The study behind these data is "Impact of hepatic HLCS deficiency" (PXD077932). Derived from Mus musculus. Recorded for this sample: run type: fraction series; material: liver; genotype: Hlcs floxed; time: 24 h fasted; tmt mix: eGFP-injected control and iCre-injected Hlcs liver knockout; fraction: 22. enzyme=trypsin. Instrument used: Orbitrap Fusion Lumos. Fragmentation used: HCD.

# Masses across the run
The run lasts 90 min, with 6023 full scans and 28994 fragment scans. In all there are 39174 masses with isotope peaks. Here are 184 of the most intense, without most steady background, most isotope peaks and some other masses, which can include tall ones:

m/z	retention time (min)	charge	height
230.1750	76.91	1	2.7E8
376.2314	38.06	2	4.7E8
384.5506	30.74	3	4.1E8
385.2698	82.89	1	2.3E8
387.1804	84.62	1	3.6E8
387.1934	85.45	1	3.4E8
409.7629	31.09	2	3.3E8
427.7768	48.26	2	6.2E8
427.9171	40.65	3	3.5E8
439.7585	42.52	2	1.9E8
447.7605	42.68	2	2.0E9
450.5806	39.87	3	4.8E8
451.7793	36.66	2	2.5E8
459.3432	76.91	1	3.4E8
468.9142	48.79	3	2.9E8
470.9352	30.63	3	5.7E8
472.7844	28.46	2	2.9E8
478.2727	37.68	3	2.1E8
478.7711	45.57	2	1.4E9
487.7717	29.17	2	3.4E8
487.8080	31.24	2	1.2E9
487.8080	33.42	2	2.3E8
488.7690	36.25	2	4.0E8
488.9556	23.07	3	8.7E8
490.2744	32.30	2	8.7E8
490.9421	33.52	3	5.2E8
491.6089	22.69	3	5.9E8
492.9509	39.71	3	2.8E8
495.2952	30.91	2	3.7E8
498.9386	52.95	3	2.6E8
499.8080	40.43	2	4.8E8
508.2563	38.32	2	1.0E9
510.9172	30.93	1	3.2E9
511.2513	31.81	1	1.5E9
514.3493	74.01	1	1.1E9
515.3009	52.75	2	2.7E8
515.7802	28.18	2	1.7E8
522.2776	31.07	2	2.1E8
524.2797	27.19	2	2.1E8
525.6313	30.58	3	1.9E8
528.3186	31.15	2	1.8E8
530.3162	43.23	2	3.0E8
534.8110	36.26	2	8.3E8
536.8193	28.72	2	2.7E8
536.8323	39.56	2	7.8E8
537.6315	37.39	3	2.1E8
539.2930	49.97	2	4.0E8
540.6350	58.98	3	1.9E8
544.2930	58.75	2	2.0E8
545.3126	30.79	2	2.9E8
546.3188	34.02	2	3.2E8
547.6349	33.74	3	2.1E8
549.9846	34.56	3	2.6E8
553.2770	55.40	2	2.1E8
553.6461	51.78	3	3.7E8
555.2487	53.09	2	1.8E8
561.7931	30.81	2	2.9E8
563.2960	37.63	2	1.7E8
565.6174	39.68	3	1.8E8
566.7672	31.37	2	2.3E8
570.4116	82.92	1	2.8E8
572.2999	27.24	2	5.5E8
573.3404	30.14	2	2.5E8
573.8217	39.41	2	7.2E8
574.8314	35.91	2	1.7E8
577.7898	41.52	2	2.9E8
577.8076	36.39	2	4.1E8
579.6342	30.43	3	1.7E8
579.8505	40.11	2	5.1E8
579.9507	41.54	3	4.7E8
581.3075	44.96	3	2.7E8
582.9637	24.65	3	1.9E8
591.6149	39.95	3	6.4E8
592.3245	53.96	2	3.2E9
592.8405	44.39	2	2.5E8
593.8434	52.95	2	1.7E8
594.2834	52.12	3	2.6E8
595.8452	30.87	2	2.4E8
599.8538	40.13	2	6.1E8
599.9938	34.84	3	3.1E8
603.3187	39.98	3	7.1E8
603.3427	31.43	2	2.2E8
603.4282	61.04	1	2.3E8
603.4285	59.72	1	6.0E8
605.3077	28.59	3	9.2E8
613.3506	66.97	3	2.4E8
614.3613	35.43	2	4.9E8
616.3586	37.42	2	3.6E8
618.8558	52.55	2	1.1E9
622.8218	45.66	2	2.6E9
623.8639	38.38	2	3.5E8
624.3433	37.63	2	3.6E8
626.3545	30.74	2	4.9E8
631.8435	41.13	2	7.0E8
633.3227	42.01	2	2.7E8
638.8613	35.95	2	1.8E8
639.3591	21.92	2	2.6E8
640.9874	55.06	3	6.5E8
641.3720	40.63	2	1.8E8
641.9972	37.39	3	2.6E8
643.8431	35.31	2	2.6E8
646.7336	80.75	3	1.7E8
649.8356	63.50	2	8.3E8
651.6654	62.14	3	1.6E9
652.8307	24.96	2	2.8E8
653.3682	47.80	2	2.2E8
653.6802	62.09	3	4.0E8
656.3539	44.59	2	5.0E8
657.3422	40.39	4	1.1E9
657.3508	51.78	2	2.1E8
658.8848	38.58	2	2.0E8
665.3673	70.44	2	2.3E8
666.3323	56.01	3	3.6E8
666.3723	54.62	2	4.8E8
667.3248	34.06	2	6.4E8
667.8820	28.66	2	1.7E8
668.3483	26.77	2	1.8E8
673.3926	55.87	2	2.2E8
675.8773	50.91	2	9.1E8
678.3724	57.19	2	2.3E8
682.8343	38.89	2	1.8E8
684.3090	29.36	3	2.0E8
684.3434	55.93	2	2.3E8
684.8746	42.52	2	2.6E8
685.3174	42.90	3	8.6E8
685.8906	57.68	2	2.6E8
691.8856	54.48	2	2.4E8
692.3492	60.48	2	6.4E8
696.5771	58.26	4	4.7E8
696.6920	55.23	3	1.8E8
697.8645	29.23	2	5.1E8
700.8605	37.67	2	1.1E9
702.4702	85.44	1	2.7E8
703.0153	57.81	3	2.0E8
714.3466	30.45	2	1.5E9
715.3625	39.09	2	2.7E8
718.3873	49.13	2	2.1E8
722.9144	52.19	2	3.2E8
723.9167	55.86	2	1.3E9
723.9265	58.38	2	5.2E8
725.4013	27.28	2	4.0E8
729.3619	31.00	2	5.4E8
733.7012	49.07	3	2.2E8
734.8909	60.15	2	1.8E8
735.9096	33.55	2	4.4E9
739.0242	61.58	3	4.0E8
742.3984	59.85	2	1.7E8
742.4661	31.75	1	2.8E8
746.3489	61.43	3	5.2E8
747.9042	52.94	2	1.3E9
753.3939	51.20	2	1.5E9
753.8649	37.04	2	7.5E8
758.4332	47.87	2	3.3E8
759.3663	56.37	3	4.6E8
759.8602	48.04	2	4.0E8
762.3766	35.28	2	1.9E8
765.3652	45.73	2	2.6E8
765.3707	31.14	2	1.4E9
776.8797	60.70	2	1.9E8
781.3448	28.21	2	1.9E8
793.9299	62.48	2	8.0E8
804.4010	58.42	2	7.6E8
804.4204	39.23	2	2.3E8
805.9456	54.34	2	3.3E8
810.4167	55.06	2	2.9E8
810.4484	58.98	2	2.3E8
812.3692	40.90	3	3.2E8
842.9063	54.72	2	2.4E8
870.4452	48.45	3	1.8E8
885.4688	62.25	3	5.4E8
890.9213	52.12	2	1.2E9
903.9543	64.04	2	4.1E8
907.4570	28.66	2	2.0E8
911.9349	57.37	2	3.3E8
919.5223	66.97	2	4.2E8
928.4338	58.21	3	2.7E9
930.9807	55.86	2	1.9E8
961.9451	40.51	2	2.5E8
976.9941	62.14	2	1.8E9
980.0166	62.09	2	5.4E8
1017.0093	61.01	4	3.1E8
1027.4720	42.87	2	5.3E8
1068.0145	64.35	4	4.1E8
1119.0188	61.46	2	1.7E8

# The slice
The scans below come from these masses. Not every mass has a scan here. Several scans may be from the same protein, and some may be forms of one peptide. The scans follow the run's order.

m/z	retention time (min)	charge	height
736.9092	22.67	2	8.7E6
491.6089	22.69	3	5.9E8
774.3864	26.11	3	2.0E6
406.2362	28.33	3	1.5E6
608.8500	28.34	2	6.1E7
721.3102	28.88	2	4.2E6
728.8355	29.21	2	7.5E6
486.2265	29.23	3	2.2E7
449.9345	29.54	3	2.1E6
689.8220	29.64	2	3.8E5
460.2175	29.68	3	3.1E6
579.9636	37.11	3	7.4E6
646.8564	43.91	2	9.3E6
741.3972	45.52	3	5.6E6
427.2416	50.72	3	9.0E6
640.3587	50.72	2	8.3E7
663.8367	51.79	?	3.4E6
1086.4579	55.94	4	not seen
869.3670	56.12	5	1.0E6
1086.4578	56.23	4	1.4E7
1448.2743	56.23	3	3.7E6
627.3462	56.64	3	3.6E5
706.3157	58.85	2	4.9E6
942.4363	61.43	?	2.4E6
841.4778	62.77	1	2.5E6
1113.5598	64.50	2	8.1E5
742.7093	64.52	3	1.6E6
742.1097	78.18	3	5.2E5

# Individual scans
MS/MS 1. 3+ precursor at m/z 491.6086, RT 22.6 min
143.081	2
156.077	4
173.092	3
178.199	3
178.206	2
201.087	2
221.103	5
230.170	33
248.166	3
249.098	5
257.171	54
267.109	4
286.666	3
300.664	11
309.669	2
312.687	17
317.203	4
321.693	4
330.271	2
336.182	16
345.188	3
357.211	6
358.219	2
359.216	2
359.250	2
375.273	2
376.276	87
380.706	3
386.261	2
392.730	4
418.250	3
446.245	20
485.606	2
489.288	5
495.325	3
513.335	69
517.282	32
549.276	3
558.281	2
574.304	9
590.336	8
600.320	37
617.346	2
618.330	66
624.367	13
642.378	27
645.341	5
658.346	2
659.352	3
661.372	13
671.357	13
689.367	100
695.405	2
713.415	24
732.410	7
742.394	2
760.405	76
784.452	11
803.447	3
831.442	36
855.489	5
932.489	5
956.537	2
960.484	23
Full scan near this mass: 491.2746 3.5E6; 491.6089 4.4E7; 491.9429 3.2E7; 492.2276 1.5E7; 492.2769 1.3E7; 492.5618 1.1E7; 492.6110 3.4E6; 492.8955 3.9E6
Putative peptide: (tmt)-SEATAAAEHK(tmt)
Confidence: 99%
Protein: Phosphoenolpyruvate carboxykinase, cytosolic [GTP] (Pck1, Q9Z2V4)
Peak labels: 376.276 [y1], 513.335 [y2], 257.171 [y2++], 642.378 [y3], 321.693 [y3++], 713.415 [y4], 357.211 [y4++], 784.452 [y5], 392.730 [y5++], 855.489 [y6], 956.537 [y7], 317.203 [b1], 446.245 [b2], 517.282 [b3], 618.330 [b4], 689.367 [b5], 760.405 [b6], 831.442 [b7], 960.484 [b8], 549.276 [b9++], 359.250 [y1-NH3], 495.325 [y2-H2O], 624.367 [y3-H2O], 312.687 [y3-H2O++], 695.405 [y4-H2O], 600.320 [b4-H2O], 671.357 [b5-H2O], 742.394 [b6-H2O], 418.250 [a2], 489.288 [a3], 590.336 [a4], 661.372 [a5], 732.410 [a6], 803.447 [a7], 932.489 [a8], 485.606 [prec-H2O+++], 143.081 [internal-AA], 173.092 [internal-AT], 201.087 [internal-EA], 249.098 [internal-EH-H2O], 267.109 [internal-EH], 230.170 [whole tag]

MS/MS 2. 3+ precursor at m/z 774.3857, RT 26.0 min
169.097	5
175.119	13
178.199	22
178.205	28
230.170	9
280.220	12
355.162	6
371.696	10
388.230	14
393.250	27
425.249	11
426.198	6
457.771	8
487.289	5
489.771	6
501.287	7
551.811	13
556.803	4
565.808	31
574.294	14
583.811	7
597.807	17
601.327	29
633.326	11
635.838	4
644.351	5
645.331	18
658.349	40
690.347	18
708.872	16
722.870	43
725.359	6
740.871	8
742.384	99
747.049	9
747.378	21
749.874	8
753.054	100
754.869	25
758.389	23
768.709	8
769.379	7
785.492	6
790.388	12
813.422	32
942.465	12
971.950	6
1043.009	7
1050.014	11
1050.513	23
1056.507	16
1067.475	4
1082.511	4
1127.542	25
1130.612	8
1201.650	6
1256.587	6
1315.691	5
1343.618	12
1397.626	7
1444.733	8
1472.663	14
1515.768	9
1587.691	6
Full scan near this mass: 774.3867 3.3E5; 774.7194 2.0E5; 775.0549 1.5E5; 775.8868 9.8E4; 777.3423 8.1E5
Putative peptide: (tmt)-K(tmt)M(ox)DESEANEAPAGEAAAR
Confidence: 99%
Protein: Oxidation resistance protein 1 (Oxr1, Q4KMM3)
Peak labels: 175.119 [y1], 388.230 [y4], 574.294 [y6], 645.331 [y7], 742.384 [y8], 371.696 [y8++], 813.422 [y9], 942.465 [y10], 1056.507 [y11], 1127.542 [y12], 1256.587 [y13], 1343.618 [y14], 1472.663 [y15], 1587.691 [y16], 425.249 [b3++], 489.771 [b4++], 597.807 [b6++], 633.326 [b7++], 690.347 [b8++], 754.869 [b9++], 790.388 [b10++], 725.359 [y8-NH3], 785.492 [b3-CH4SO], 1130.612 [b6-CH4SO], 1201.650 [b7-CH4SO], 1315.691 [b8-CH4SO], 1444.733 [b9-CH4SO], 1515.768 [b10-CH4SO], 753.054 [prec-CH4SO+++], 768.709 [prec-NH3+++], 355.162 [internal-PAGE], 426.198 [internal-PAGEA], 230.170 [whole tag]

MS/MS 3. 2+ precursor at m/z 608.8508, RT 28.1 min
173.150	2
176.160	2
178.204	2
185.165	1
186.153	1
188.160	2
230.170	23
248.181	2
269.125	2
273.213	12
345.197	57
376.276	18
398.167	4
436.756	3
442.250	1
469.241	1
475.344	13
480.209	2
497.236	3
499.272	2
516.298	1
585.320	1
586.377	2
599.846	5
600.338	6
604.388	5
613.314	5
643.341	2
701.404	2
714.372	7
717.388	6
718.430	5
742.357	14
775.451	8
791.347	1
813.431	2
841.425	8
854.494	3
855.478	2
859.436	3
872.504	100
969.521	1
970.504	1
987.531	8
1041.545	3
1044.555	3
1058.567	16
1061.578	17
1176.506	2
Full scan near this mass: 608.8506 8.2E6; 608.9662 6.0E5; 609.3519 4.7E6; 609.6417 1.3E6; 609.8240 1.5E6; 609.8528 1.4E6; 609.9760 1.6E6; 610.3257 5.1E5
Putative peptide: (tmt)-DPGNEVK(tmt)
Confidence: 99%
Protein: Enoyl-CoA delta isomerase 2 (Eci2, Q9WUR2)
Peak labels: 376.276 [y1], 475.344 [y2], 604.388 [y3], 718.430 [y4], 775.451 [y5], 872.504 [y6], 436.756 [y6++], 345.197 [b1], 442.250 [b2], 499.272 [b3], 613.314 [b4], 742.357 [b5], 841.425 [b6], 586.377 [y3-H2O], 701.404 [y4-NH3], 854.494 [y6-H2O], 855.478 [y6-NH3], 585.320 [a4], 813.431 [a6], 599.846 [prec-H2O++], 600.338 [prec-NH3++], 269.125 [internal-PGN], 398.167 [internal-PGNE], 497.236 [internal-PGNEV], 230.170 [whole tag]

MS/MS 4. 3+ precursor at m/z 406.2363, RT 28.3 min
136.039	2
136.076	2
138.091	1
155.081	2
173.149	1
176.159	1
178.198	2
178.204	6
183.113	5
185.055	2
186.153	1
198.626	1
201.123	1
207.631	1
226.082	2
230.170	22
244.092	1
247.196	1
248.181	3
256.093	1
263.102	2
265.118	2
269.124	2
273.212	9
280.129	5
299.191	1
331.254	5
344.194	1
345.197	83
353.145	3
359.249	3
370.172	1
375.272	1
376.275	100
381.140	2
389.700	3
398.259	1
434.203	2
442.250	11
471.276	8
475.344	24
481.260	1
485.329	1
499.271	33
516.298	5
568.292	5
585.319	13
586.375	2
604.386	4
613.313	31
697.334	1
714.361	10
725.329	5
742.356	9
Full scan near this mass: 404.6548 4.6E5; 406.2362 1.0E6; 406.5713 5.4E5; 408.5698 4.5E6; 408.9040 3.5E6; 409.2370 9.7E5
The same neutral mass as scan 3, at another charge and at about the same time. Recurring here: that scan's b1, b2, b3, b4, b5, y1, y2 and y3.
Putative peptide: (tmt)-DPGNEVK(tmt)
Confidence: 99%
Protein: Enoyl-CoA delta isomerase 2 (Eci2, Q9WUR2)
Peak labels: 376.275 [y1], 475.344 [y2], 604.386 [y3], 345.197 [b1], 442.250 [b2], 499.271 [b3], 613.313 [b4], 742.356 [b5], 359.249 [y1-NH3], 586.375 [y3-H2O], 481.260 [b3-H2O], 725.329 [b5-NH3], 471.276 [a3], 585.319 [a4], 714.361 [a5], 155.081 [internal-PG], 226.082 [internal-NE-H2O], 244.092 [internal-NE], 269.124 [internal-PGN], 230.170 [whole tag]

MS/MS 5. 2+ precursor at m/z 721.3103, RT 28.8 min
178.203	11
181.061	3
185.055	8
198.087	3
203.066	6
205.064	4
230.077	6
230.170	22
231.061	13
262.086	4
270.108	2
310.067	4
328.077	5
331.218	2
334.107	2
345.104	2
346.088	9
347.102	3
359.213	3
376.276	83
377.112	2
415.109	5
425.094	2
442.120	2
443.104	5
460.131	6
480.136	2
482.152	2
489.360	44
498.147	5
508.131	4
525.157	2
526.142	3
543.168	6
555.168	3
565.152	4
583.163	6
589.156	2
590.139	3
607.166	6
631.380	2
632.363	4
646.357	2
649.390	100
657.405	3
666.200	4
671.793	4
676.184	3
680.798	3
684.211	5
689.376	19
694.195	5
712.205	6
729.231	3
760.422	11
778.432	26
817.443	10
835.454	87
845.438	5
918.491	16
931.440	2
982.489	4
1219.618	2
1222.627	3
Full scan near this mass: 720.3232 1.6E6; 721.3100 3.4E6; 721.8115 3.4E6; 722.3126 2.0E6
Putative peptide: DDDNM(ox)GEC(cam)LK(tmt)
Confidence: 99%
Protein: Immunity-related GTPase family M protein 1 (Irgm1, Q60766)
Peak labels: 376.276 [y1], 489.360 [y2], 649.390 [y3], 778.432 [y4], 835.454 [y5], 982.489 [y6], 231.061 [b2], 346.088 [b3], 460.131 [b4], 607.166 [b5], 631.380 [y3-H2O], 632.363 [y3-NH3], 760.422 [y4-H2O], 817.443 [y5-H2O], 918.491 [y6-CH4SO], 328.077 [b3-H2O], 442.120 [b4-H2O], 443.104 [b4-NH3], 543.168 [b5-CH4SO], 589.156 [b5-H2O], 590.139 [b5-NH3], 729.231 [b7-CH4SO], 203.066 [a2], 205.064 [internal-M(ox)G], 230.077 [internal-DN], 262.086 [internal-NM(ox)], 334.107 [internal-M(ox)GE], 345.104 [internal-DDN], 347.102 [internal-GEC(cam)], 377.112 [internal-DNM(ox)], 230.170 [whole tag]

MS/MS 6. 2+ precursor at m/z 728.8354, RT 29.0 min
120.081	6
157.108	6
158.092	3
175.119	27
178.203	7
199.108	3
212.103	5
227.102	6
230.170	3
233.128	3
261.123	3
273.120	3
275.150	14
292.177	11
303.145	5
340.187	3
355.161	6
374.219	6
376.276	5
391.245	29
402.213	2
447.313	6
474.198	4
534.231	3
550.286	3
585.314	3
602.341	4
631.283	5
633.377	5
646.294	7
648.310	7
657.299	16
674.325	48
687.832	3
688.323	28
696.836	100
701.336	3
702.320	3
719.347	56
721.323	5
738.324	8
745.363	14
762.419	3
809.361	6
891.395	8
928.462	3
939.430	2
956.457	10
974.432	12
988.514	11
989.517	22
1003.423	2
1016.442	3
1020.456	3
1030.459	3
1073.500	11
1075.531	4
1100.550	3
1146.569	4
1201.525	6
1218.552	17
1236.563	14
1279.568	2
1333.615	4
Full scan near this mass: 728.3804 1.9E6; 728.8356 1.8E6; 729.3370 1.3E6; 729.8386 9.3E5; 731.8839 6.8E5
Putative peptide: RYVM(ox)GDAPNFDR
Confidence: 85%
Could also be: something unlisted, 15%
Protein: Glutathione S-transferase Mu 3 (Gstm3, P19639)
Peak labels: 175.119 [y1], 648.310 [y5], 719.347 [y6], 891.395 [y8], 738.324 [b6], 809.361 [b7], 1020.456 [b9], 157.108 [y1-H2O], 158.092 [y1-NH3], 273.120 [y2-NH3], 534.231 [y4-NH3], 631.283 [y5-NH3], 701.336 [y6-H2O], 702.320 [y6-NH3], 974.432 [y9-CH4SO], 1073.500 [y10-CH4SO], 1236.563 [y11-CH4SO], 303.145 [b2-NH3], 402.213 [b3-NH3], 674.325 [b6-CH4SO], 745.363 [b7-CH4SO], 956.457 [b9-CH4SO], 1003.423 [b9-NH3], 1218.552 [b11-CH4SO], 292.177 [a2], 391.245 [a3], 696.836 [prec-CH4SO++], 474.198 [internal-PNFD], 120.081 [imm. F]

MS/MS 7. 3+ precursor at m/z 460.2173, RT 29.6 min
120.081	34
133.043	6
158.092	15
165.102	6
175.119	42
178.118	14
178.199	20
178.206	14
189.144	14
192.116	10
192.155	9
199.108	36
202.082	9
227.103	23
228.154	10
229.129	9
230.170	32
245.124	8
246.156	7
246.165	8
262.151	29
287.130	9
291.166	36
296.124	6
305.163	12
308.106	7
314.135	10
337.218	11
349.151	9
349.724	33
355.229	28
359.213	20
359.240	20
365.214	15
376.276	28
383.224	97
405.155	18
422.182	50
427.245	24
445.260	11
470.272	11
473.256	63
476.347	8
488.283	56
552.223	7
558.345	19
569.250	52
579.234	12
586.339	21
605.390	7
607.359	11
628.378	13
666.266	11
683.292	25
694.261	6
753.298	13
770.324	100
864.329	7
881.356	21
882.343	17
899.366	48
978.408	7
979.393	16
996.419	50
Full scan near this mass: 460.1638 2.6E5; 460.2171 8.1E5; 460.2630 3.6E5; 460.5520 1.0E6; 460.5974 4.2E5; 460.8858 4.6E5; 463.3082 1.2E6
Putative peptide: (tmt)-H(ox)PESNFC(cam)SR
Confidence: 90%
Protein: Alcohol dehydrogenase 1 (Adh1, P00329)
Peak labels: 175.119 [y1], 262.151 [y2], 422.182 [y3], 569.250 [y4], 683.292 [y5], 770.324 [y6], 899.366 [y7], 996.419 [y8], 383.224 [b1], 192.116 [b1++], 305.163 [b3++], 158.092 [y1-NH3], 245.124 [y2-NH3], 405.155 [y3-NH3], 552.223 [y4-NH3], 666.266 [y5-NH3], 753.298 [y6-NH3], 881.356 [y7-H2O], 882.343 [y7-NH3], 978.408 [y8-H2O], 979.393 [y8-NH3], 355.229 [a1], 199.108 [internal-PE-CO], 202.082 [internal-SN], 227.103 [internal-PE], 296.124 [internal-PES-H2O], 308.106 [internal-FC(cam)], 314.135 [internal-PES], 349.151 [internal-SNF], 120.081 [imm. F], 133.043 [imm. C(cam)], 230.170 [whole tag]

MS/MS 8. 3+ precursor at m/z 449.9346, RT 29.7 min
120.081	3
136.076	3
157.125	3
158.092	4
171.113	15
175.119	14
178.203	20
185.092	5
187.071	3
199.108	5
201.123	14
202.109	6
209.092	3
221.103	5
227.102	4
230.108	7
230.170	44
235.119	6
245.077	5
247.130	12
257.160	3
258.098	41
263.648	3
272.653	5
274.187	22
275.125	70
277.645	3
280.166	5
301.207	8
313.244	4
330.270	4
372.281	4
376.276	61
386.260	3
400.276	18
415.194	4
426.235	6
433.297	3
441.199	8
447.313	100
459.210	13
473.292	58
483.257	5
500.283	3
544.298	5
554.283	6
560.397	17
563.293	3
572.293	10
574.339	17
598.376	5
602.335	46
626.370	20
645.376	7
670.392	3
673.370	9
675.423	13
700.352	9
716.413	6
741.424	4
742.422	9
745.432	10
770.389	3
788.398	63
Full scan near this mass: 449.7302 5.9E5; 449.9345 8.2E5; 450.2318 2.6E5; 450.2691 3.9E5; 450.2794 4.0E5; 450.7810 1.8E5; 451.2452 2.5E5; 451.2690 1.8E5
Putative peptide: (tmt)-AATEALGEK(tmt)
Confidence: 90%
Protein: Myosin phosphatase Rho-interacting protein (Mprip, P97434)
Peak labels: 376.276 [y1], 675.423 [y4], 301.207 [b1], 473.292 [b3], 602.335 [b4], 673.370 [b5], 574.339 [a4], 645.376 [a5], 230.170 [whole tag]

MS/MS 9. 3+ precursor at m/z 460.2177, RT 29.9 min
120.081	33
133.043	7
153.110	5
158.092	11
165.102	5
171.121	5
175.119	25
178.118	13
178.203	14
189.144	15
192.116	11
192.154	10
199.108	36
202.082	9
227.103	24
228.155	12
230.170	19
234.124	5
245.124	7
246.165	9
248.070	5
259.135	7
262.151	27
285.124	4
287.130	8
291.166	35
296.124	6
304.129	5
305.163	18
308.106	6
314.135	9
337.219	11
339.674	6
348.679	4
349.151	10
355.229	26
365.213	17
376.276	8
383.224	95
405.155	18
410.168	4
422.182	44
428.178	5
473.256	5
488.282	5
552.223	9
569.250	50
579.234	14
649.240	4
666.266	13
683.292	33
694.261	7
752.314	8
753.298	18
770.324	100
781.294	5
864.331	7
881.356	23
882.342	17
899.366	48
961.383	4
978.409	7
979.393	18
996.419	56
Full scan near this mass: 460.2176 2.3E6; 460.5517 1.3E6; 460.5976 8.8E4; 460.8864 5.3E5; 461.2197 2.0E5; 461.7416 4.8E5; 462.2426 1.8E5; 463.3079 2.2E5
The same precursor as scan 7 and at about the same time. Shared peaks include scan 7's y1, y2, y3, y4, y5, y6, y7 and y8.
Putative peptide: (tmt)-H(ox)PESNFC(cam)SR
Confidence: 90%
Protein: Alcohol dehydrogenase 1 (Adh1, P00329)
Peak labels: 175.119 [y1], 262.151 [y2], 422.182 [y3], 569.250 [y4], 683.292 [y5], 770.324 [y6], 899.366 [y7], 996.419 [y8], 383.224 [b1], 192.116 [b1++], 305.163 [b3++], 348.679 [b4++], 158.092 [y1-NH3], 245.124 [y2-NH3], 405.155 [y3-NH3], 552.223 [y4-NH3], 666.266 [y5-NH3], 752.314 [y6-H2O], 753.298 [y6-NH3], 881.356 [y7-H2O], 882.342 [y7-NH3], 978.409 [y8-H2O], 979.393 [y8-NH3], 339.674 [b4-H2O++], 355.229 [a1], 199.108 [internal-PE-CO], 202.082 [internal-SN], 227.103 [internal-PE], 248.070 [internal-C(cam)S], 296.124 [internal-PES-H2O], 308.106 [internal-FC(cam)], 314.135 [internal-PES], 349.151 [internal-SNF], 428.178 [internal-PESN], 120.081 [imm. F], 133.043 [imm. C(cam)], 230.170 [whole tag]

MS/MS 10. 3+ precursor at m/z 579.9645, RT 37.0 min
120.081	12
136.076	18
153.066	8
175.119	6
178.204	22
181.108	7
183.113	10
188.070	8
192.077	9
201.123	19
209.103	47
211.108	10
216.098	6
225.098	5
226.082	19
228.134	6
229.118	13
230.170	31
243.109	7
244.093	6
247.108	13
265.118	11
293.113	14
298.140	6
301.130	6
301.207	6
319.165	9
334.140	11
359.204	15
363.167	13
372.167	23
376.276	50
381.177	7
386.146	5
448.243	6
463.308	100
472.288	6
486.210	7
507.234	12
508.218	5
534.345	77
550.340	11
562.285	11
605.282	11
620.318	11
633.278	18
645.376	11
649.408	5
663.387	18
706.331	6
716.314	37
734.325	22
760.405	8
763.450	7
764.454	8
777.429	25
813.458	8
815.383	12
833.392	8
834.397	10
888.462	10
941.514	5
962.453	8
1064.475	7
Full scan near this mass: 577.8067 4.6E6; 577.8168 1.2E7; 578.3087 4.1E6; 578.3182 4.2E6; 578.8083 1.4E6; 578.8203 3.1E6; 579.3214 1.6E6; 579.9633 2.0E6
Putative peptide: AHYGGFTVQNEASK(tmt)
Confidence: 99%
Protein: Fibrinogen beta chain (Fgb, Q8K0E8)
Peak labels: 376.276 [y1], 463.308 [y2], 534.345 [y3], 663.387 [y4], 777.429 [y5], 209.103 [b2], 372.167 [b3], 486.210 [b5], 633.278 [b6], 734.325 [b7], 833.392 [b8], 645.376 [y4-H2O], 760.405 [y5-NH3], 888.462 [y6-NH3], 716.314 [b7-H2O], 815.383 [b8-H2O], 181.108 [a2], 605.282 [a6], 706.331 [a7], 183.113 [internal-TV-H2O], 201.123 [internal-TV], 216.098 [internal-NE-CO], 226.082 [internal-NE-H2O], 228.134 [internal-VQ], 243.109 [internal-QN], 244.093 [internal-NE], 301.130 [internal-HY], 363.167 [internal-GGFT], 120.081 [imm. F], 136.076 [imm. Y], 230.170 [whole tag]

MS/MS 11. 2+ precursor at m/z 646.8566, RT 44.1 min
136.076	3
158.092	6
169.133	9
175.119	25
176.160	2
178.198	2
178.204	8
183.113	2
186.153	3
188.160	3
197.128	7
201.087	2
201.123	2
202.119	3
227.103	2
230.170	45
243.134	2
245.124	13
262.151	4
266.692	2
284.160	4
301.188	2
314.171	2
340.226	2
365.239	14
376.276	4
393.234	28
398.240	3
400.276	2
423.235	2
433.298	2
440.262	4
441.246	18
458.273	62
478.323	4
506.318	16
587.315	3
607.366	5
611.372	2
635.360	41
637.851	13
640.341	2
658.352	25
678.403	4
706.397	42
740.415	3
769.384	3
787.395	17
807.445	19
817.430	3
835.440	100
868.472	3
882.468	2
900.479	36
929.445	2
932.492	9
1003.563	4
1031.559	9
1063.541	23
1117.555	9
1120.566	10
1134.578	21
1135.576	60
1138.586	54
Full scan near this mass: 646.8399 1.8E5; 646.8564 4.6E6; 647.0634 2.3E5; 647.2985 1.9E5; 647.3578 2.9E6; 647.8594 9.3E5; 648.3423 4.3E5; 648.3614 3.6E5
Putative peptide: (tmt)-YLEAEPVSR
Confidence: 99%
Protein: Ergosterol biosynthetic protein 28 homolog (Erg28, Q9ERY9)
Peak labels: 175.119 [y1], 262.151 [y2], 458.273 [y4], 587.315 [y5], 658.352 [y6], 787.395 [y7], 900.479 [y8], 393.234 [b1], 506.318 [b2], 635.360 [b3], 706.397 [b4], 835.440 [b5], 932.492 [b6], 1031.559 [b7], 158.092 [y1-NH3], 245.124 [y2-NH3], 440.262 [y4-H2O], 441.246 [y4-NH3], 640.341 [y6-H2O], 769.384 [y7-H2O], 882.468 [y8-H2O], 817.430 [b5-H2O], 365.239 [a1], 478.323 [a2], 607.366 [a3], 678.403 [a4], 807.445 [a5], 1003.563 [a7], 637.851 [prec-H2O++], 169.133 [internal-PV-CO], 197.128 [internal-PV], 201.087 [internal-EA], 227.103 [internal-EP], 243.134 [internal-LE], 284.160 [internal-PVS], 314.171 [internal-LEA], 136.076 [imm. Y], 230.170 [whole tag]

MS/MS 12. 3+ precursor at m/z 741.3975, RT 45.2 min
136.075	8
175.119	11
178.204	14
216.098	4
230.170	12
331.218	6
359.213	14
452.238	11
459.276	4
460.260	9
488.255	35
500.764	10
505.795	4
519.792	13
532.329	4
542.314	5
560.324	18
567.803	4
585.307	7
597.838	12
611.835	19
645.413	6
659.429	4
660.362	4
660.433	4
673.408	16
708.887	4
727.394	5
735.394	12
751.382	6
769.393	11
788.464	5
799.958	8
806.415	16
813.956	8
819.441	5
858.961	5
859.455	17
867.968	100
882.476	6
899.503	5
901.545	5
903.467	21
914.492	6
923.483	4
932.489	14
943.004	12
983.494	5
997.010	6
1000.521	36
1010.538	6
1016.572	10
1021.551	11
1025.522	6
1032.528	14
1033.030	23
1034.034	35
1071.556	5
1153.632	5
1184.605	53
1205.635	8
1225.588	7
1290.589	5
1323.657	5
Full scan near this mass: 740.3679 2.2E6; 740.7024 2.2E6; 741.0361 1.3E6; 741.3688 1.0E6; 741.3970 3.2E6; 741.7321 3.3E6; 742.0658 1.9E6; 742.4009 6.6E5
Putative peptide: (tmt)-EEPPSLRP(ox)APPPISGGGYR
Confidence: 90%
Protein: Fibrinogen beta chain (Fgb, Q8K0E8)
Peak labels: 175.119 [y1], 806.415 [y8], 903.467 [y9], 452.238 [y9++], 1000.521 [y10], 500.764 [y10++], 1071.556 [y11], 1184.605 [y12], 727.394 [y14++], 819.441 [y16++], 867.968 [y17++], 932.489 [y18++], 359.213 [b1], 488.255 [b2], 585.307 [b3], 769.393 [b5], 882.476 [b6], 519.792 [b7++], 611.835 [b9++], 660.362 [b10++], 708.887 [b11++], 813.956 [b13++], 914.492 [b16++], 943.004 [b17++], 983.494 [y10-NH3], 858.961 [y17-H2O++], 859.455 [y17-NH3++], 923.483 [y18-H2O++], 751.382 [b5-H2O], 1021.551 [b7-NH3], 567.803 [b8-NH3++], 1205.635 [b9-NH3], 331.218 [a1], 460.260 [a2], 735.394 [prec-H2O+++], 136.075 [imm. Y], 230.170 [whole tag]

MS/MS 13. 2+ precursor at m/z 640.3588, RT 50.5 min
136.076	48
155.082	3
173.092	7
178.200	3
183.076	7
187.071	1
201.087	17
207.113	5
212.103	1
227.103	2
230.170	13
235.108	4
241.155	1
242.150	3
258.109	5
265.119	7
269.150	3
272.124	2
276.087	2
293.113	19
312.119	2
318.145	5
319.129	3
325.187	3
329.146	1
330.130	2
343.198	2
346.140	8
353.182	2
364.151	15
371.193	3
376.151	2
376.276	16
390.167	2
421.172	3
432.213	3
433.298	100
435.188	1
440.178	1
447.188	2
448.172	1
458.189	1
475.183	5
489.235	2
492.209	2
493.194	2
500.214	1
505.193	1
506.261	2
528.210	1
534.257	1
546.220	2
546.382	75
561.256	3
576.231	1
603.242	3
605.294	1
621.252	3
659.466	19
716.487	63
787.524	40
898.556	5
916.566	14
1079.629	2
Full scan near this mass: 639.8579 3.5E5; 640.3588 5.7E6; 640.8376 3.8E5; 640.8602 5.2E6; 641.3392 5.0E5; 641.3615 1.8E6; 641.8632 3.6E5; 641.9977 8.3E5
Putative peptide: EAYEAGLIGK(tmt)
Confidence: 99%
Protein: NADH dehydrogenase [ubiquinone] flavoprotein 1, mitochondrial (Ndufv1, Q91YT0)
Peak labels: 376.276 [y1], 433.298 [y2], 546.382 [y3], 659.466 [y4], 716.487 [y5], 787.524 [y6], 916.566 [y7], 1079.629 [y8], 201.087 [b2], 364.151 [b3], 493.194 [b4], 621.252 [b6], 898.556 [y7-H2O], 183.076 [b2-H2O], 346.140 [b3-H2O], 475.183 [b4-H2O], 546.220 [b5-H2O], 603.242 [b6-H2O], 173.092 [a2], 207.113 [internal-AY-CO], 235.108 [internal-AY], 242.150 [internal-AGL], 258.109 [internal-EAG], 265.119 [internal-YE-CO], 293.113 [internal-YE], 371.193 [internal-EAGL], 421.172 [internal-YEAG], 435.188 [internal-AYEA], 136.076 [imm. Y], 230.170 [whole tag]

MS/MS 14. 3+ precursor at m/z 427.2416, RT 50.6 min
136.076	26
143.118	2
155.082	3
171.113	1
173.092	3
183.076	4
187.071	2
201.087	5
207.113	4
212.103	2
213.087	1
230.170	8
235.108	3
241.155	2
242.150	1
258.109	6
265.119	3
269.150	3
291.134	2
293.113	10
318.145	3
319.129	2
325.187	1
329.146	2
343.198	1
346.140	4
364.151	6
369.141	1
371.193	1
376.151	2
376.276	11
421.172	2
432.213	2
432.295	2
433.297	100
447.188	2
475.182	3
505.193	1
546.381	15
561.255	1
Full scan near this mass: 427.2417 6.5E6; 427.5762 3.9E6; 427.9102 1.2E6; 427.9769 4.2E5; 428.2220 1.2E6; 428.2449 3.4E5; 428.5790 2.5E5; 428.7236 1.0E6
The same neutral mass as scan 13, at another charge and at about the same time. Recurring here: that scan's b2, b3, y1, y2 and y3.
Putative peptide: EAYEAGLIGK(tmt)
Confidence: 99%
Protein: NADH dehydrogenase [ubiquinone] flavoprotein 1, mitochondrial (Ndufv1, Q91YT0)
Peak labels: 376.276 [y1], 433.297 [y2], 546.381 [y3], 201.087 [b2], 364.151 [b3], 183.076 [b2-H2O], 346.140 [b3-H2O], 475.182 [b4-H2O], 173.092 [a2], 143.118 [internal-GL-CO], 171.113 [internal-GL], 207.113 [internal-AY-CO], 235.108 [internal-AY], 242.150 [internal-AGL], 258.109 [internal-EAG], 265.119 [internal-YE-CO], 293.113 [internal-YE], 371.193 [internal-EAGL], 421.172 [internal-YEAG], 136.076 [imm. Y], 230.170 [whole tag]

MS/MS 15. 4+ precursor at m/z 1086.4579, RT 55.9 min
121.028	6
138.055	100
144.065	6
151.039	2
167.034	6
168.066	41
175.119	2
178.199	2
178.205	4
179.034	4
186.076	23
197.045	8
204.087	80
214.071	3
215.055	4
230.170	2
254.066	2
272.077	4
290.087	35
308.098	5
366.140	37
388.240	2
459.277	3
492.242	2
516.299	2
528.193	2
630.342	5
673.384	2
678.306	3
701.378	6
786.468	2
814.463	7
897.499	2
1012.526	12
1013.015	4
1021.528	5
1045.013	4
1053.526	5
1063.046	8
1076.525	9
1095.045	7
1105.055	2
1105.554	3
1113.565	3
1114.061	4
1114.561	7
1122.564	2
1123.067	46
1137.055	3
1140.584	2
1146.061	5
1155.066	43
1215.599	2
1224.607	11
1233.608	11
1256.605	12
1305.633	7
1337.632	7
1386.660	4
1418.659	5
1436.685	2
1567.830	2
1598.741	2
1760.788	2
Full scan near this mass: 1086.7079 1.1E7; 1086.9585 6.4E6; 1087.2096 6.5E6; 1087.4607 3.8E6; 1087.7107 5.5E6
Putative peptide: (tmt)-GTAGNALM(ox)DGASQLVGEN(HexNAc4Hex5NeuGc2)R
Confidence: 90%
Protein: Fibrinogen beta chain (Fgb, Q8K0E8)
Peak labels: 175.119 [y1], 388.240 [b2], 459.277 [b3], 516.299 [b4], 630.342 [b5], 701.378 [b6], 814.463 [b7], 1076.525 [b9], 1012.526 [y10-H2O], 897.499 [b8-CH4SO], 1140.584 [b11-CH4SO], 1567.830 [b15-CH4SO], 673.384 [a6], 786.468 [a7], 138.055 [ox HexNAc fragment], 144.065 [ox HexNAc fragment], 168.066 [ox HexNAc-2H2O], 186.076 [ox HexNAc-H2O], 204.087 [ox HexNAc], 290.087 [ox NeuGc-H2O], 308.098 [ox NeuGc], 366.140 [ox HexHexNAc], 528.193 [ox Hex2HexNAc], 1053.526 [Y0++], 1155.066 [Y1++], 1256.605 [Y2++], 1337.632 [Y3++], 1418.659 [Y4++], 230.170 [whole tag]

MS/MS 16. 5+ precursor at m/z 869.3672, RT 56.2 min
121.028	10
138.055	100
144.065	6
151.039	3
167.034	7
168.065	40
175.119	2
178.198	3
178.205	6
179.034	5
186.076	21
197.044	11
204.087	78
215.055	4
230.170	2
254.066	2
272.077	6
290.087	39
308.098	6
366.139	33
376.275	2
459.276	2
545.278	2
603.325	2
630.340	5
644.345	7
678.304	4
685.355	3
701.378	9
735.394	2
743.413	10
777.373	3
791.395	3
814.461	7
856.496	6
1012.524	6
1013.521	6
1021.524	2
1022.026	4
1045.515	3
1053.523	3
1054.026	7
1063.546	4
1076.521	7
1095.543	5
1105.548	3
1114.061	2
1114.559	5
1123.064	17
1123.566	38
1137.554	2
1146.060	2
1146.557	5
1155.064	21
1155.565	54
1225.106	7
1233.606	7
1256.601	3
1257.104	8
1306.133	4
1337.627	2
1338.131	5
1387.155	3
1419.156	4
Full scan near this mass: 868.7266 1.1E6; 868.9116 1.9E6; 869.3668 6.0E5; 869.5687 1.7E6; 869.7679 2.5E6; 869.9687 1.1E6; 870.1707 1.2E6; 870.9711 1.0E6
Putative peptide: (tmt)-GTAGNALM(ox)DGASQLVGEN(HexNAc4Hex5NeuGc2)R
Confidence: 90%
Protein: Fibrinogen beta chain (Fgb, Q8K0E8)
Peak labels: 175.119 [y1], 459.276 [b3], 630.340 [b5], 701.378 [b6], 814.461 [b7], 1076.521 [b9], 1012.524 [y10-H2O], 138.055 [ox HexNAc fragment], 144.065 [ox HexNAc fragment], 168.065 [ox HexNAc-2H2O], 186.076 [ox HexNAc-H2O], 204.087 [ox HexNAc], 290.087 [ox NeuGc-H2O], 308.098 [ox NeuGc], 366.139 [ox HexHexNAc], 1053.523 [Y0++], 1155.064 [Y1++], 1256.601 [Y2++], 1337.627 [Y3++], 230.170 [whole tag], 1013.521 [y10-H2O isotope], 1054.026 [Y0++ isotope], 1155.565 [Y1++ isotope], 1257.104 [Y2++ isotope], 1338.131 [Y3++ isotope]

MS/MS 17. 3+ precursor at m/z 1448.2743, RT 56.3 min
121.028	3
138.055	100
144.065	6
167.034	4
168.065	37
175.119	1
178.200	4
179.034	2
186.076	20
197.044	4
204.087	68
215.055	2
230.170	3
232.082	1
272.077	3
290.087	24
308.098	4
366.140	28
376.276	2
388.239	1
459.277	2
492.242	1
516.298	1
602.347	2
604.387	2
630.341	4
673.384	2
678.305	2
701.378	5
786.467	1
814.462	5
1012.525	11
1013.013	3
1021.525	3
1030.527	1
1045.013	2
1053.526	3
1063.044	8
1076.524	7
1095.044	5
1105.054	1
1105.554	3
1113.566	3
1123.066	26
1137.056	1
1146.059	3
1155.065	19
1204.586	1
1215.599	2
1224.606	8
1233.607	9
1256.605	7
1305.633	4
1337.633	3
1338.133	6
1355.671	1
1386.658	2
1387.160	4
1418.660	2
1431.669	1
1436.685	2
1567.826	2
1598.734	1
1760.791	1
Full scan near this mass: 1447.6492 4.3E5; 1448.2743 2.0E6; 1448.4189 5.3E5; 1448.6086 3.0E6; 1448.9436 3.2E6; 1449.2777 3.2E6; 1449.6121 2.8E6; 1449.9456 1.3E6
Putative peptide: (tmt)-GTAGNALM(ox)DGASQLVGEN(HexNAc4Hex5NeuGc2)R
Confidence: 90%
Protein: Fibrinogen beta chain (Fgb, Q8K0E8)
Peak labels: 175.119 [y1], 1030.527 [y10], 388.239 [b2], 459.277 [b3], 516.298 [b4], 630.341 [b5], 701.378 [b6], 814.462 [b7], 1076.524 [b9], 1204.586 [b11], 1012.525 [y10-H2O], 1355.671 [b13-CH4SO], 1567.826 [b15-CH4SO], 602.347 [a5], 673.384 [a6], 786.467 [a7], 138.055 [ox HexNAc fragment], 144.065 [ox HexNAc fragment], 168.065 [ox HexNAc-2H2O], 186.076 [ox HexNAc-H2O], 204.087 [ox HexNAc], 290.087 [ox NeuGc-H2O], 308.098 [ox NeuGc], 366.140 [ox HexHexNAc], 1053.526 [Y0++], 1155.065 [Y1++], 1256.605 [Y2++], 1337.633 [Y3++], 1418.660 [Y4++], 230.170 [whole tag], 1338.133 [Y3++ isotope]

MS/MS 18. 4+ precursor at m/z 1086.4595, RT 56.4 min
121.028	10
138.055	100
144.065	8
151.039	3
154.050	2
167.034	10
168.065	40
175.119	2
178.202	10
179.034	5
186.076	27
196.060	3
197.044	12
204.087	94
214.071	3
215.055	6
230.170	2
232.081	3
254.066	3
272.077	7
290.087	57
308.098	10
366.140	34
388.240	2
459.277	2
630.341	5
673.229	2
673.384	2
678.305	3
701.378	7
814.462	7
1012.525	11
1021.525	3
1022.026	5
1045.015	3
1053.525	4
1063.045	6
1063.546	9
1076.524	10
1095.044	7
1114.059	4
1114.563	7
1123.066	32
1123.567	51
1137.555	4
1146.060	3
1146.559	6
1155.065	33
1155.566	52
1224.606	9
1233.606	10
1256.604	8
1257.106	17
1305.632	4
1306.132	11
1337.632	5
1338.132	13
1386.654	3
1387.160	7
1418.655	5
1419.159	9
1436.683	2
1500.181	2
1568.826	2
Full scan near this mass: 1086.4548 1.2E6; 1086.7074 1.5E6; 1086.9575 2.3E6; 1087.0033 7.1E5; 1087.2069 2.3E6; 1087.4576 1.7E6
Putative peptide: (tmt)-GTAGNALM(ox)DGASQLVGEN(HexNAc4Hex5NeuGc2)R
Confidence: 90%
Protein: Fibrinogen beta chain (Fgb, Q8K0E8)
Peak labels: 175.119 [y1], 388.240 [b2], 459.277 [b3], 630.341 [b5], 701.378 [b6], 814.462 [b7], 1076.524 [b9], 1012.525 [y10-H2O], 673.384 [a6], 138.055 [ox HexNAc fragment], 144.065 [ox HexNAc fragment], 168.065 [ox HexNAc-2H2O], 186.076 [ox HexNAc-H2O], 204.087 [ox HexNAc], 290.087 [ox NeuGc-H2O], 308.098 [ox NeuGc], 366.140 [ox HexHexNAc], 1053.525 [Y0++], 1155.065 [Y1++], 1256.604 [Y2++], 1337.632 [Y3++], 1418.655 [Y4++], 230.170 [whole tag], 1155.566 [Y1++ isotope], 1257.106 [Y2++ isotope], 1338.132 [Y3++ isotope], 1419.159 [Y4++ isotope]

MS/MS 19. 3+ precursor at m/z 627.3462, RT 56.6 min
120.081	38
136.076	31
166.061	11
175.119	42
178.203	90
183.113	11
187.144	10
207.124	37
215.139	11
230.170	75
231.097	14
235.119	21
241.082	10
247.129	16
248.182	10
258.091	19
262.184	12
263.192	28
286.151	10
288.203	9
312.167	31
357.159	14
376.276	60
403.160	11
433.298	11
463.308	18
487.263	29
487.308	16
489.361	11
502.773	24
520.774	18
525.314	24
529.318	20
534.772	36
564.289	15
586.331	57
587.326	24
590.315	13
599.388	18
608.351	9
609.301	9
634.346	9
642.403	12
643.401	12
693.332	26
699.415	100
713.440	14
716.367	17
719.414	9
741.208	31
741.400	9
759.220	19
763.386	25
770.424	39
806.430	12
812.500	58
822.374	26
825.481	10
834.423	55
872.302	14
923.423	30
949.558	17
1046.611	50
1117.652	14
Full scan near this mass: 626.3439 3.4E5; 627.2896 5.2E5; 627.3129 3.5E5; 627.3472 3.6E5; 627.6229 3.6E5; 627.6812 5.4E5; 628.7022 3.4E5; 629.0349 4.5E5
Putative peptide: (tmt)-LQM(diox)EAPHIIVGTPGR
Confidence: 90%
Protein: Eukaryotic initiation factor 4A-I (Eif4a1, P60843)
Peak labels: 175.119 [y1], 487.263 [y5], 586.331 [y6], 699.415 [y7], 812.500 [y8], 949.558 [y9], 1046.611 [y10], 1117.652 [y11], 634.346 [b3], 763.386 [b4], 834.423 [b5], 534.772 [b7++], 312.167 [y3-NH3], 806.430 [a5], 230.170 [whole tag]

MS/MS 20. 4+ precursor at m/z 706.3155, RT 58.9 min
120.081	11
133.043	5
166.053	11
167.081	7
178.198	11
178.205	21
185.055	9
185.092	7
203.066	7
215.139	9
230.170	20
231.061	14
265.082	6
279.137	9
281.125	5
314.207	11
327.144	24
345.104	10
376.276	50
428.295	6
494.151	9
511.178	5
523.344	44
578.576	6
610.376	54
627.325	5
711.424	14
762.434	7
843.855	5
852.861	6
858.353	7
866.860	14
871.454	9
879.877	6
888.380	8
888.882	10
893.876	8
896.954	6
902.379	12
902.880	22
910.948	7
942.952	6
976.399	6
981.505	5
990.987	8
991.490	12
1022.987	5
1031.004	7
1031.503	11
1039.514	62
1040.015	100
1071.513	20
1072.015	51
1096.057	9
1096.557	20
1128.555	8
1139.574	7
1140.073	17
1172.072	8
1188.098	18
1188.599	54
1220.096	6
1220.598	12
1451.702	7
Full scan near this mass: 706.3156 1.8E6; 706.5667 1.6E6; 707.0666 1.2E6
Putative peptide: not identified

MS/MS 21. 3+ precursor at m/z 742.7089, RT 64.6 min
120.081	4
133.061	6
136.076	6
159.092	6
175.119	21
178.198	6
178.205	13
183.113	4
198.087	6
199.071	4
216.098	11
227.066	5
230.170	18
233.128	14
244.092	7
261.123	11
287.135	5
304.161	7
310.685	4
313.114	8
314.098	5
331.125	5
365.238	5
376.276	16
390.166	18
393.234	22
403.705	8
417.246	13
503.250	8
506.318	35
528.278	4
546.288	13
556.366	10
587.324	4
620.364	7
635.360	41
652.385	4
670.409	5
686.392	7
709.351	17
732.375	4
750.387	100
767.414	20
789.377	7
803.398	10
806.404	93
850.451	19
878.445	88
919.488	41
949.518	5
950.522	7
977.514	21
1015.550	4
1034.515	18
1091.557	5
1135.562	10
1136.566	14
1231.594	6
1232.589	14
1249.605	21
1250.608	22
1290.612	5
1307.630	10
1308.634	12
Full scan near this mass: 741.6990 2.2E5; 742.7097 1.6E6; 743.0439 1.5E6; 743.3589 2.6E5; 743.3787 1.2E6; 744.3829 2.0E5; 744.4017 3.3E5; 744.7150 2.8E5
Putative peptide: (tmt)-YLEDQVNTDLPYEIER
Confidence: 99%
Protein: Phosphoenolpyruvate carboxykinase, cytosolic [GTP] (Pck1, Q9Z2V4)
Peak labels: 175.119 [y1], 304.161 [y2], 417.246 [y3], 546.288 [y4], 709.351 [y5], 806.404 [y6], 403.705 [y6++], 919.488 [y7], 1034.515 [y8], 1135.562 [y9], 1249.605 [y10], 393.234 [b1], 506.318 [b2], 635.360 [b3], 750.387 [b4], 878.445 [b5], 977.514 [b6], 1091.557 [b7], 1307.630 [b9], 287.135 [y2-NH3], 528.278 [y4-H2O], 789.377 [y6-NH3], 1231.594 [y10-H2O], 1232.589 [y10-NH3], 732.375 [b4-H2O], 1290.612 [b9-NH3], 365.238 [a1], 850.451 [a5], 949.518 [a6], 198.087 [internal-NT-H2O], 216.098 [internal-NT], 233.128 [internal-PY-CO], 244.092 [internal-DQ], 261.123 [internal-PY], 313.114 [internal-NTD-H2O], 331.125 [internal-NTD], 390.166 [internal-PYE], 503.250 [internal-LPYE], 136.076 [imm. Y], 230.170 [whole tag], 1136.566 [y9 isotope], 1250.608 [y10 isotope], 1308.634 [b9 isotope]

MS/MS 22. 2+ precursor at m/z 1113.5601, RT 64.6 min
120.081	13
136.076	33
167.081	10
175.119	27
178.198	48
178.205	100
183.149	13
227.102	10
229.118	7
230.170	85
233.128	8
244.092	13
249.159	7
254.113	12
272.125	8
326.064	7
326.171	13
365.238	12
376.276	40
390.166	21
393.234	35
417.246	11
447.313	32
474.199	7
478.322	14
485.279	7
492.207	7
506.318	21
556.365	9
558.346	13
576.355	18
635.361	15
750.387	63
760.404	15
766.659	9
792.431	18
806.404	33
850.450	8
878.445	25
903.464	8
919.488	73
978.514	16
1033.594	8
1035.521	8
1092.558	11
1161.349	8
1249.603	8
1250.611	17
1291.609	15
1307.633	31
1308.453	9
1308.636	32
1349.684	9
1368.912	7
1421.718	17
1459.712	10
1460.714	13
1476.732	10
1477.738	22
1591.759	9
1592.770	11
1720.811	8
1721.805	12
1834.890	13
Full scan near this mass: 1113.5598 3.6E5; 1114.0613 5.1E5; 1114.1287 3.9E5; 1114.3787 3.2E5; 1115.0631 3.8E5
The same neutral mass as scan 21, in a different charge state and at about the same time. Shared peaks include scan 21's b4, b5, b9, y1, y3, y6, y7 and y10.
Putative peptide: (tmt)-YLEDQVNTDLPYEIER
Confidence: 99%
Protein: Phosphoenolpyruvate carboxykinase, cytosolic [GTP] (Pck1, Q9Z2V4)
Peak labels: 175.119 [y1], 417.246 [y3], 806.404 [y6], 919.488 [y7], 1249.603 [y10], 1476.732 [y12], 1591.759 [y13], 1720.811 [y14], 393.234 [b1], 506.318 [b2], 635.361 [b3], 750.387 [b4], 878.445 [b5], 1307.633 [b9], 1459.712 [y12-NH3], 365.238 [a1], 478.322 [a2], 850.450 [a5], 326.171 [internal-DLP], 390.166 [internal-PYE], 136.076 [imm. Y], 230.170 [whole tag], 1308.636 [b9 isotope], 1460.714 [y12-NH3 isotope], 1592.770 [y13 isotope], 1721.805 [y14 isotope]

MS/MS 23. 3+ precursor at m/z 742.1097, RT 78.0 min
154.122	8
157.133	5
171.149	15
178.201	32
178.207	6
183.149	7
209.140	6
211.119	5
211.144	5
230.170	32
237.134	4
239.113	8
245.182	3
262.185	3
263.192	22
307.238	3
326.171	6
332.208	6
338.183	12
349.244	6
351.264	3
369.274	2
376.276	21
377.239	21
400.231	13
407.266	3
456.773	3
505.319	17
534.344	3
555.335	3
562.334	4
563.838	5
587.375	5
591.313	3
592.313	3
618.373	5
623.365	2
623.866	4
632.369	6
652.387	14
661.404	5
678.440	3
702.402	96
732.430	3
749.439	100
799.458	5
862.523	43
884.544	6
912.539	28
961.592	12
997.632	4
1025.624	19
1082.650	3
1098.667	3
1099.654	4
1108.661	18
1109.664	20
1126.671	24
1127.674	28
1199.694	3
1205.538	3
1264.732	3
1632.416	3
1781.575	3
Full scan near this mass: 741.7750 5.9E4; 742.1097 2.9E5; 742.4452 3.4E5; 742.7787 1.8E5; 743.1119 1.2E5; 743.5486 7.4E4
Putative peptide: (tmt)-FPLDPLITHVLPFEK(tmt)
Confidence: 99%
Protein: Alcohol dehydrogenase 1 (Adh1, P00329)
Peak labels: 376.276 [y1], 505.319 [y2], 652.387 [y3], 749.439 [y4], 862.523 [y5], 961.592 [y6], 1199.694 [y8], 377.239 [b1], 587.375 [b3], 702.402 [b4], 799.458 [b5], 912.539 [b6], 1025.624 [b7], 1126.671 [b8], 632.369 [b9++], 1108.661 [b8-H2O], 623.365 [b9-H2O++], 349.244 [a1], 884.544 [a6], 997.632 [a7], 183.149 [internal-PL-CO], 209.140 [internal-HV-CO], 211.119 [internal-TH-CO], 211.144 [internal-PL], 237.134 [internal-HV], 239.113 [internal-TH], 326.171 [internal-PLD], 338.183 [internal-THV], 562.334 [internal-PLITH], 661.404 [internal-PLITHV], 230.170 [whole tag], 1109.664 [b8-H2O isotope], 1127.674 [b8 isotope]

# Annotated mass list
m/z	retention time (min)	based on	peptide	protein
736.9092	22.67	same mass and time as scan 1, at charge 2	(tmt)-SEATAAAEHK(tmt)	Pck1
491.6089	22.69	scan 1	(tmt)-SEATAAAEHK(tmt)	Pck1
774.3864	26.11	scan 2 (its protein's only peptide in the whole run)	(tmt)-K(tmt)M(ox)DESEANEAPAGEAAAR	Oxr1 (rests on one peptide)
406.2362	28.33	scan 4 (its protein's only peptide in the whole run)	(tmt)-DPGNEVK(tmt)	Eci2 (rests on one peptide)
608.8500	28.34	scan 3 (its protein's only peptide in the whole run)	(tmt)-DPGNEVK(tmt)	Eci2 (rests on one peptide)
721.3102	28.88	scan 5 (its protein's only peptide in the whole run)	DDDNM(ox)GEC(cam)LK(tmt)	Irgm1 (rests on one peptide)
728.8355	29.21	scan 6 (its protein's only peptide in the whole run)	RYVM(ox)GDAPNFDR	Gstm3 (rests on one peptide)
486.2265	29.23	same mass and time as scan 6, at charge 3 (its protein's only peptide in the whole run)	RYVM(ox)GDAPNFDR	Gstm3 (rests on one peptide)
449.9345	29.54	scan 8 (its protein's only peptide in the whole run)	(tmt)-AATEALGEK(tmt)	Mprip (rests on one peptide)
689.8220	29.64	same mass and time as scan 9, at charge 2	(tmt)-H(ox)PESNFC(cam)SR	Adh1
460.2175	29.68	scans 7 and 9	(tmt)-H(ox)PESNFC(cam)SR	Adh1
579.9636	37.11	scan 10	AHYGGFTVQNEASK(tmt)	Fgb
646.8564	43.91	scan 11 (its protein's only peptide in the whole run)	(tmt)-YLEAEPVSR	Erg28 (rests on one peptide)
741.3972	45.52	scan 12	(tmt)-EEPPSLRP(ox)APPPISGGGYR	Fgb
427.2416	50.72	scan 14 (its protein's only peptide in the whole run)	EAYEAGLIGK(tmt)	Ndufv1 (rests on one peptide)
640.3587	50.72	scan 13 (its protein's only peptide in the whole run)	EAYEAGLIGK(tmt)	Ndufv1 (rests on one peptide)
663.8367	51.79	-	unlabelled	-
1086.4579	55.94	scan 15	(tmt)-GTAGNALM(ox)DGASQLVGEN(HexNAc4Hex5NeuGc2)R	Fgb
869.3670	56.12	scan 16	(tmt)-GTAGNALM(ox)DGASQLVGEN(HexNAc4Hex5NeuGc2)R	Fgb
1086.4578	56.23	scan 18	(tmt)-GTAGNALM(ox)DGASQLVGEN(HexNAc4Hex5NeuGc2)R	Fgb
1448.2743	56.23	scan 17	(tmt)-GTAGNALM(ox)DGASQLVGEN(HexNAc4Hex5NeuGc2)R	Fgb
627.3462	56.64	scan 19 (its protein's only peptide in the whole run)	(tmt)-LQM(diox)EAPHIIVGTPGR	Eif4a1 (rests on one peptide)
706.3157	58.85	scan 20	unlabelled	-
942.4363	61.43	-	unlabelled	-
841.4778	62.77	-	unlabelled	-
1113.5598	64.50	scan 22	(tmt)-YLEDQVNTDLPYEIER	Pck1
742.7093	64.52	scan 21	(tmt)-YLEDQVNTDLPYEIER	Pck1
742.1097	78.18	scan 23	(tmt)-FPLDPLITHVLPFEK(tmt)	Adh1

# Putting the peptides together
- Scans 1, 21 and 22: 2 peptides of Phosphoenolpyruvate carboxykinase, cytosolic [GTP] (Pck1, Q9Z2V4). These scans cover residues 462-471 and 595-610 of its 622 residues.
- Scans 7, 9 and 23: 2 peptides of Alcohol dehydrogenase 1 (Adh1, P00329). These scans cover residues 106-114 and 341-355 of its 375 residues.
- Scans 10, 12, 15, 16, 17 and 18: 3 peptides of Fibrinogen beta chain (Fgb, Q8K0E8). These scans cover residues 44-62, 344-357 and 367-385 of its 481 residues.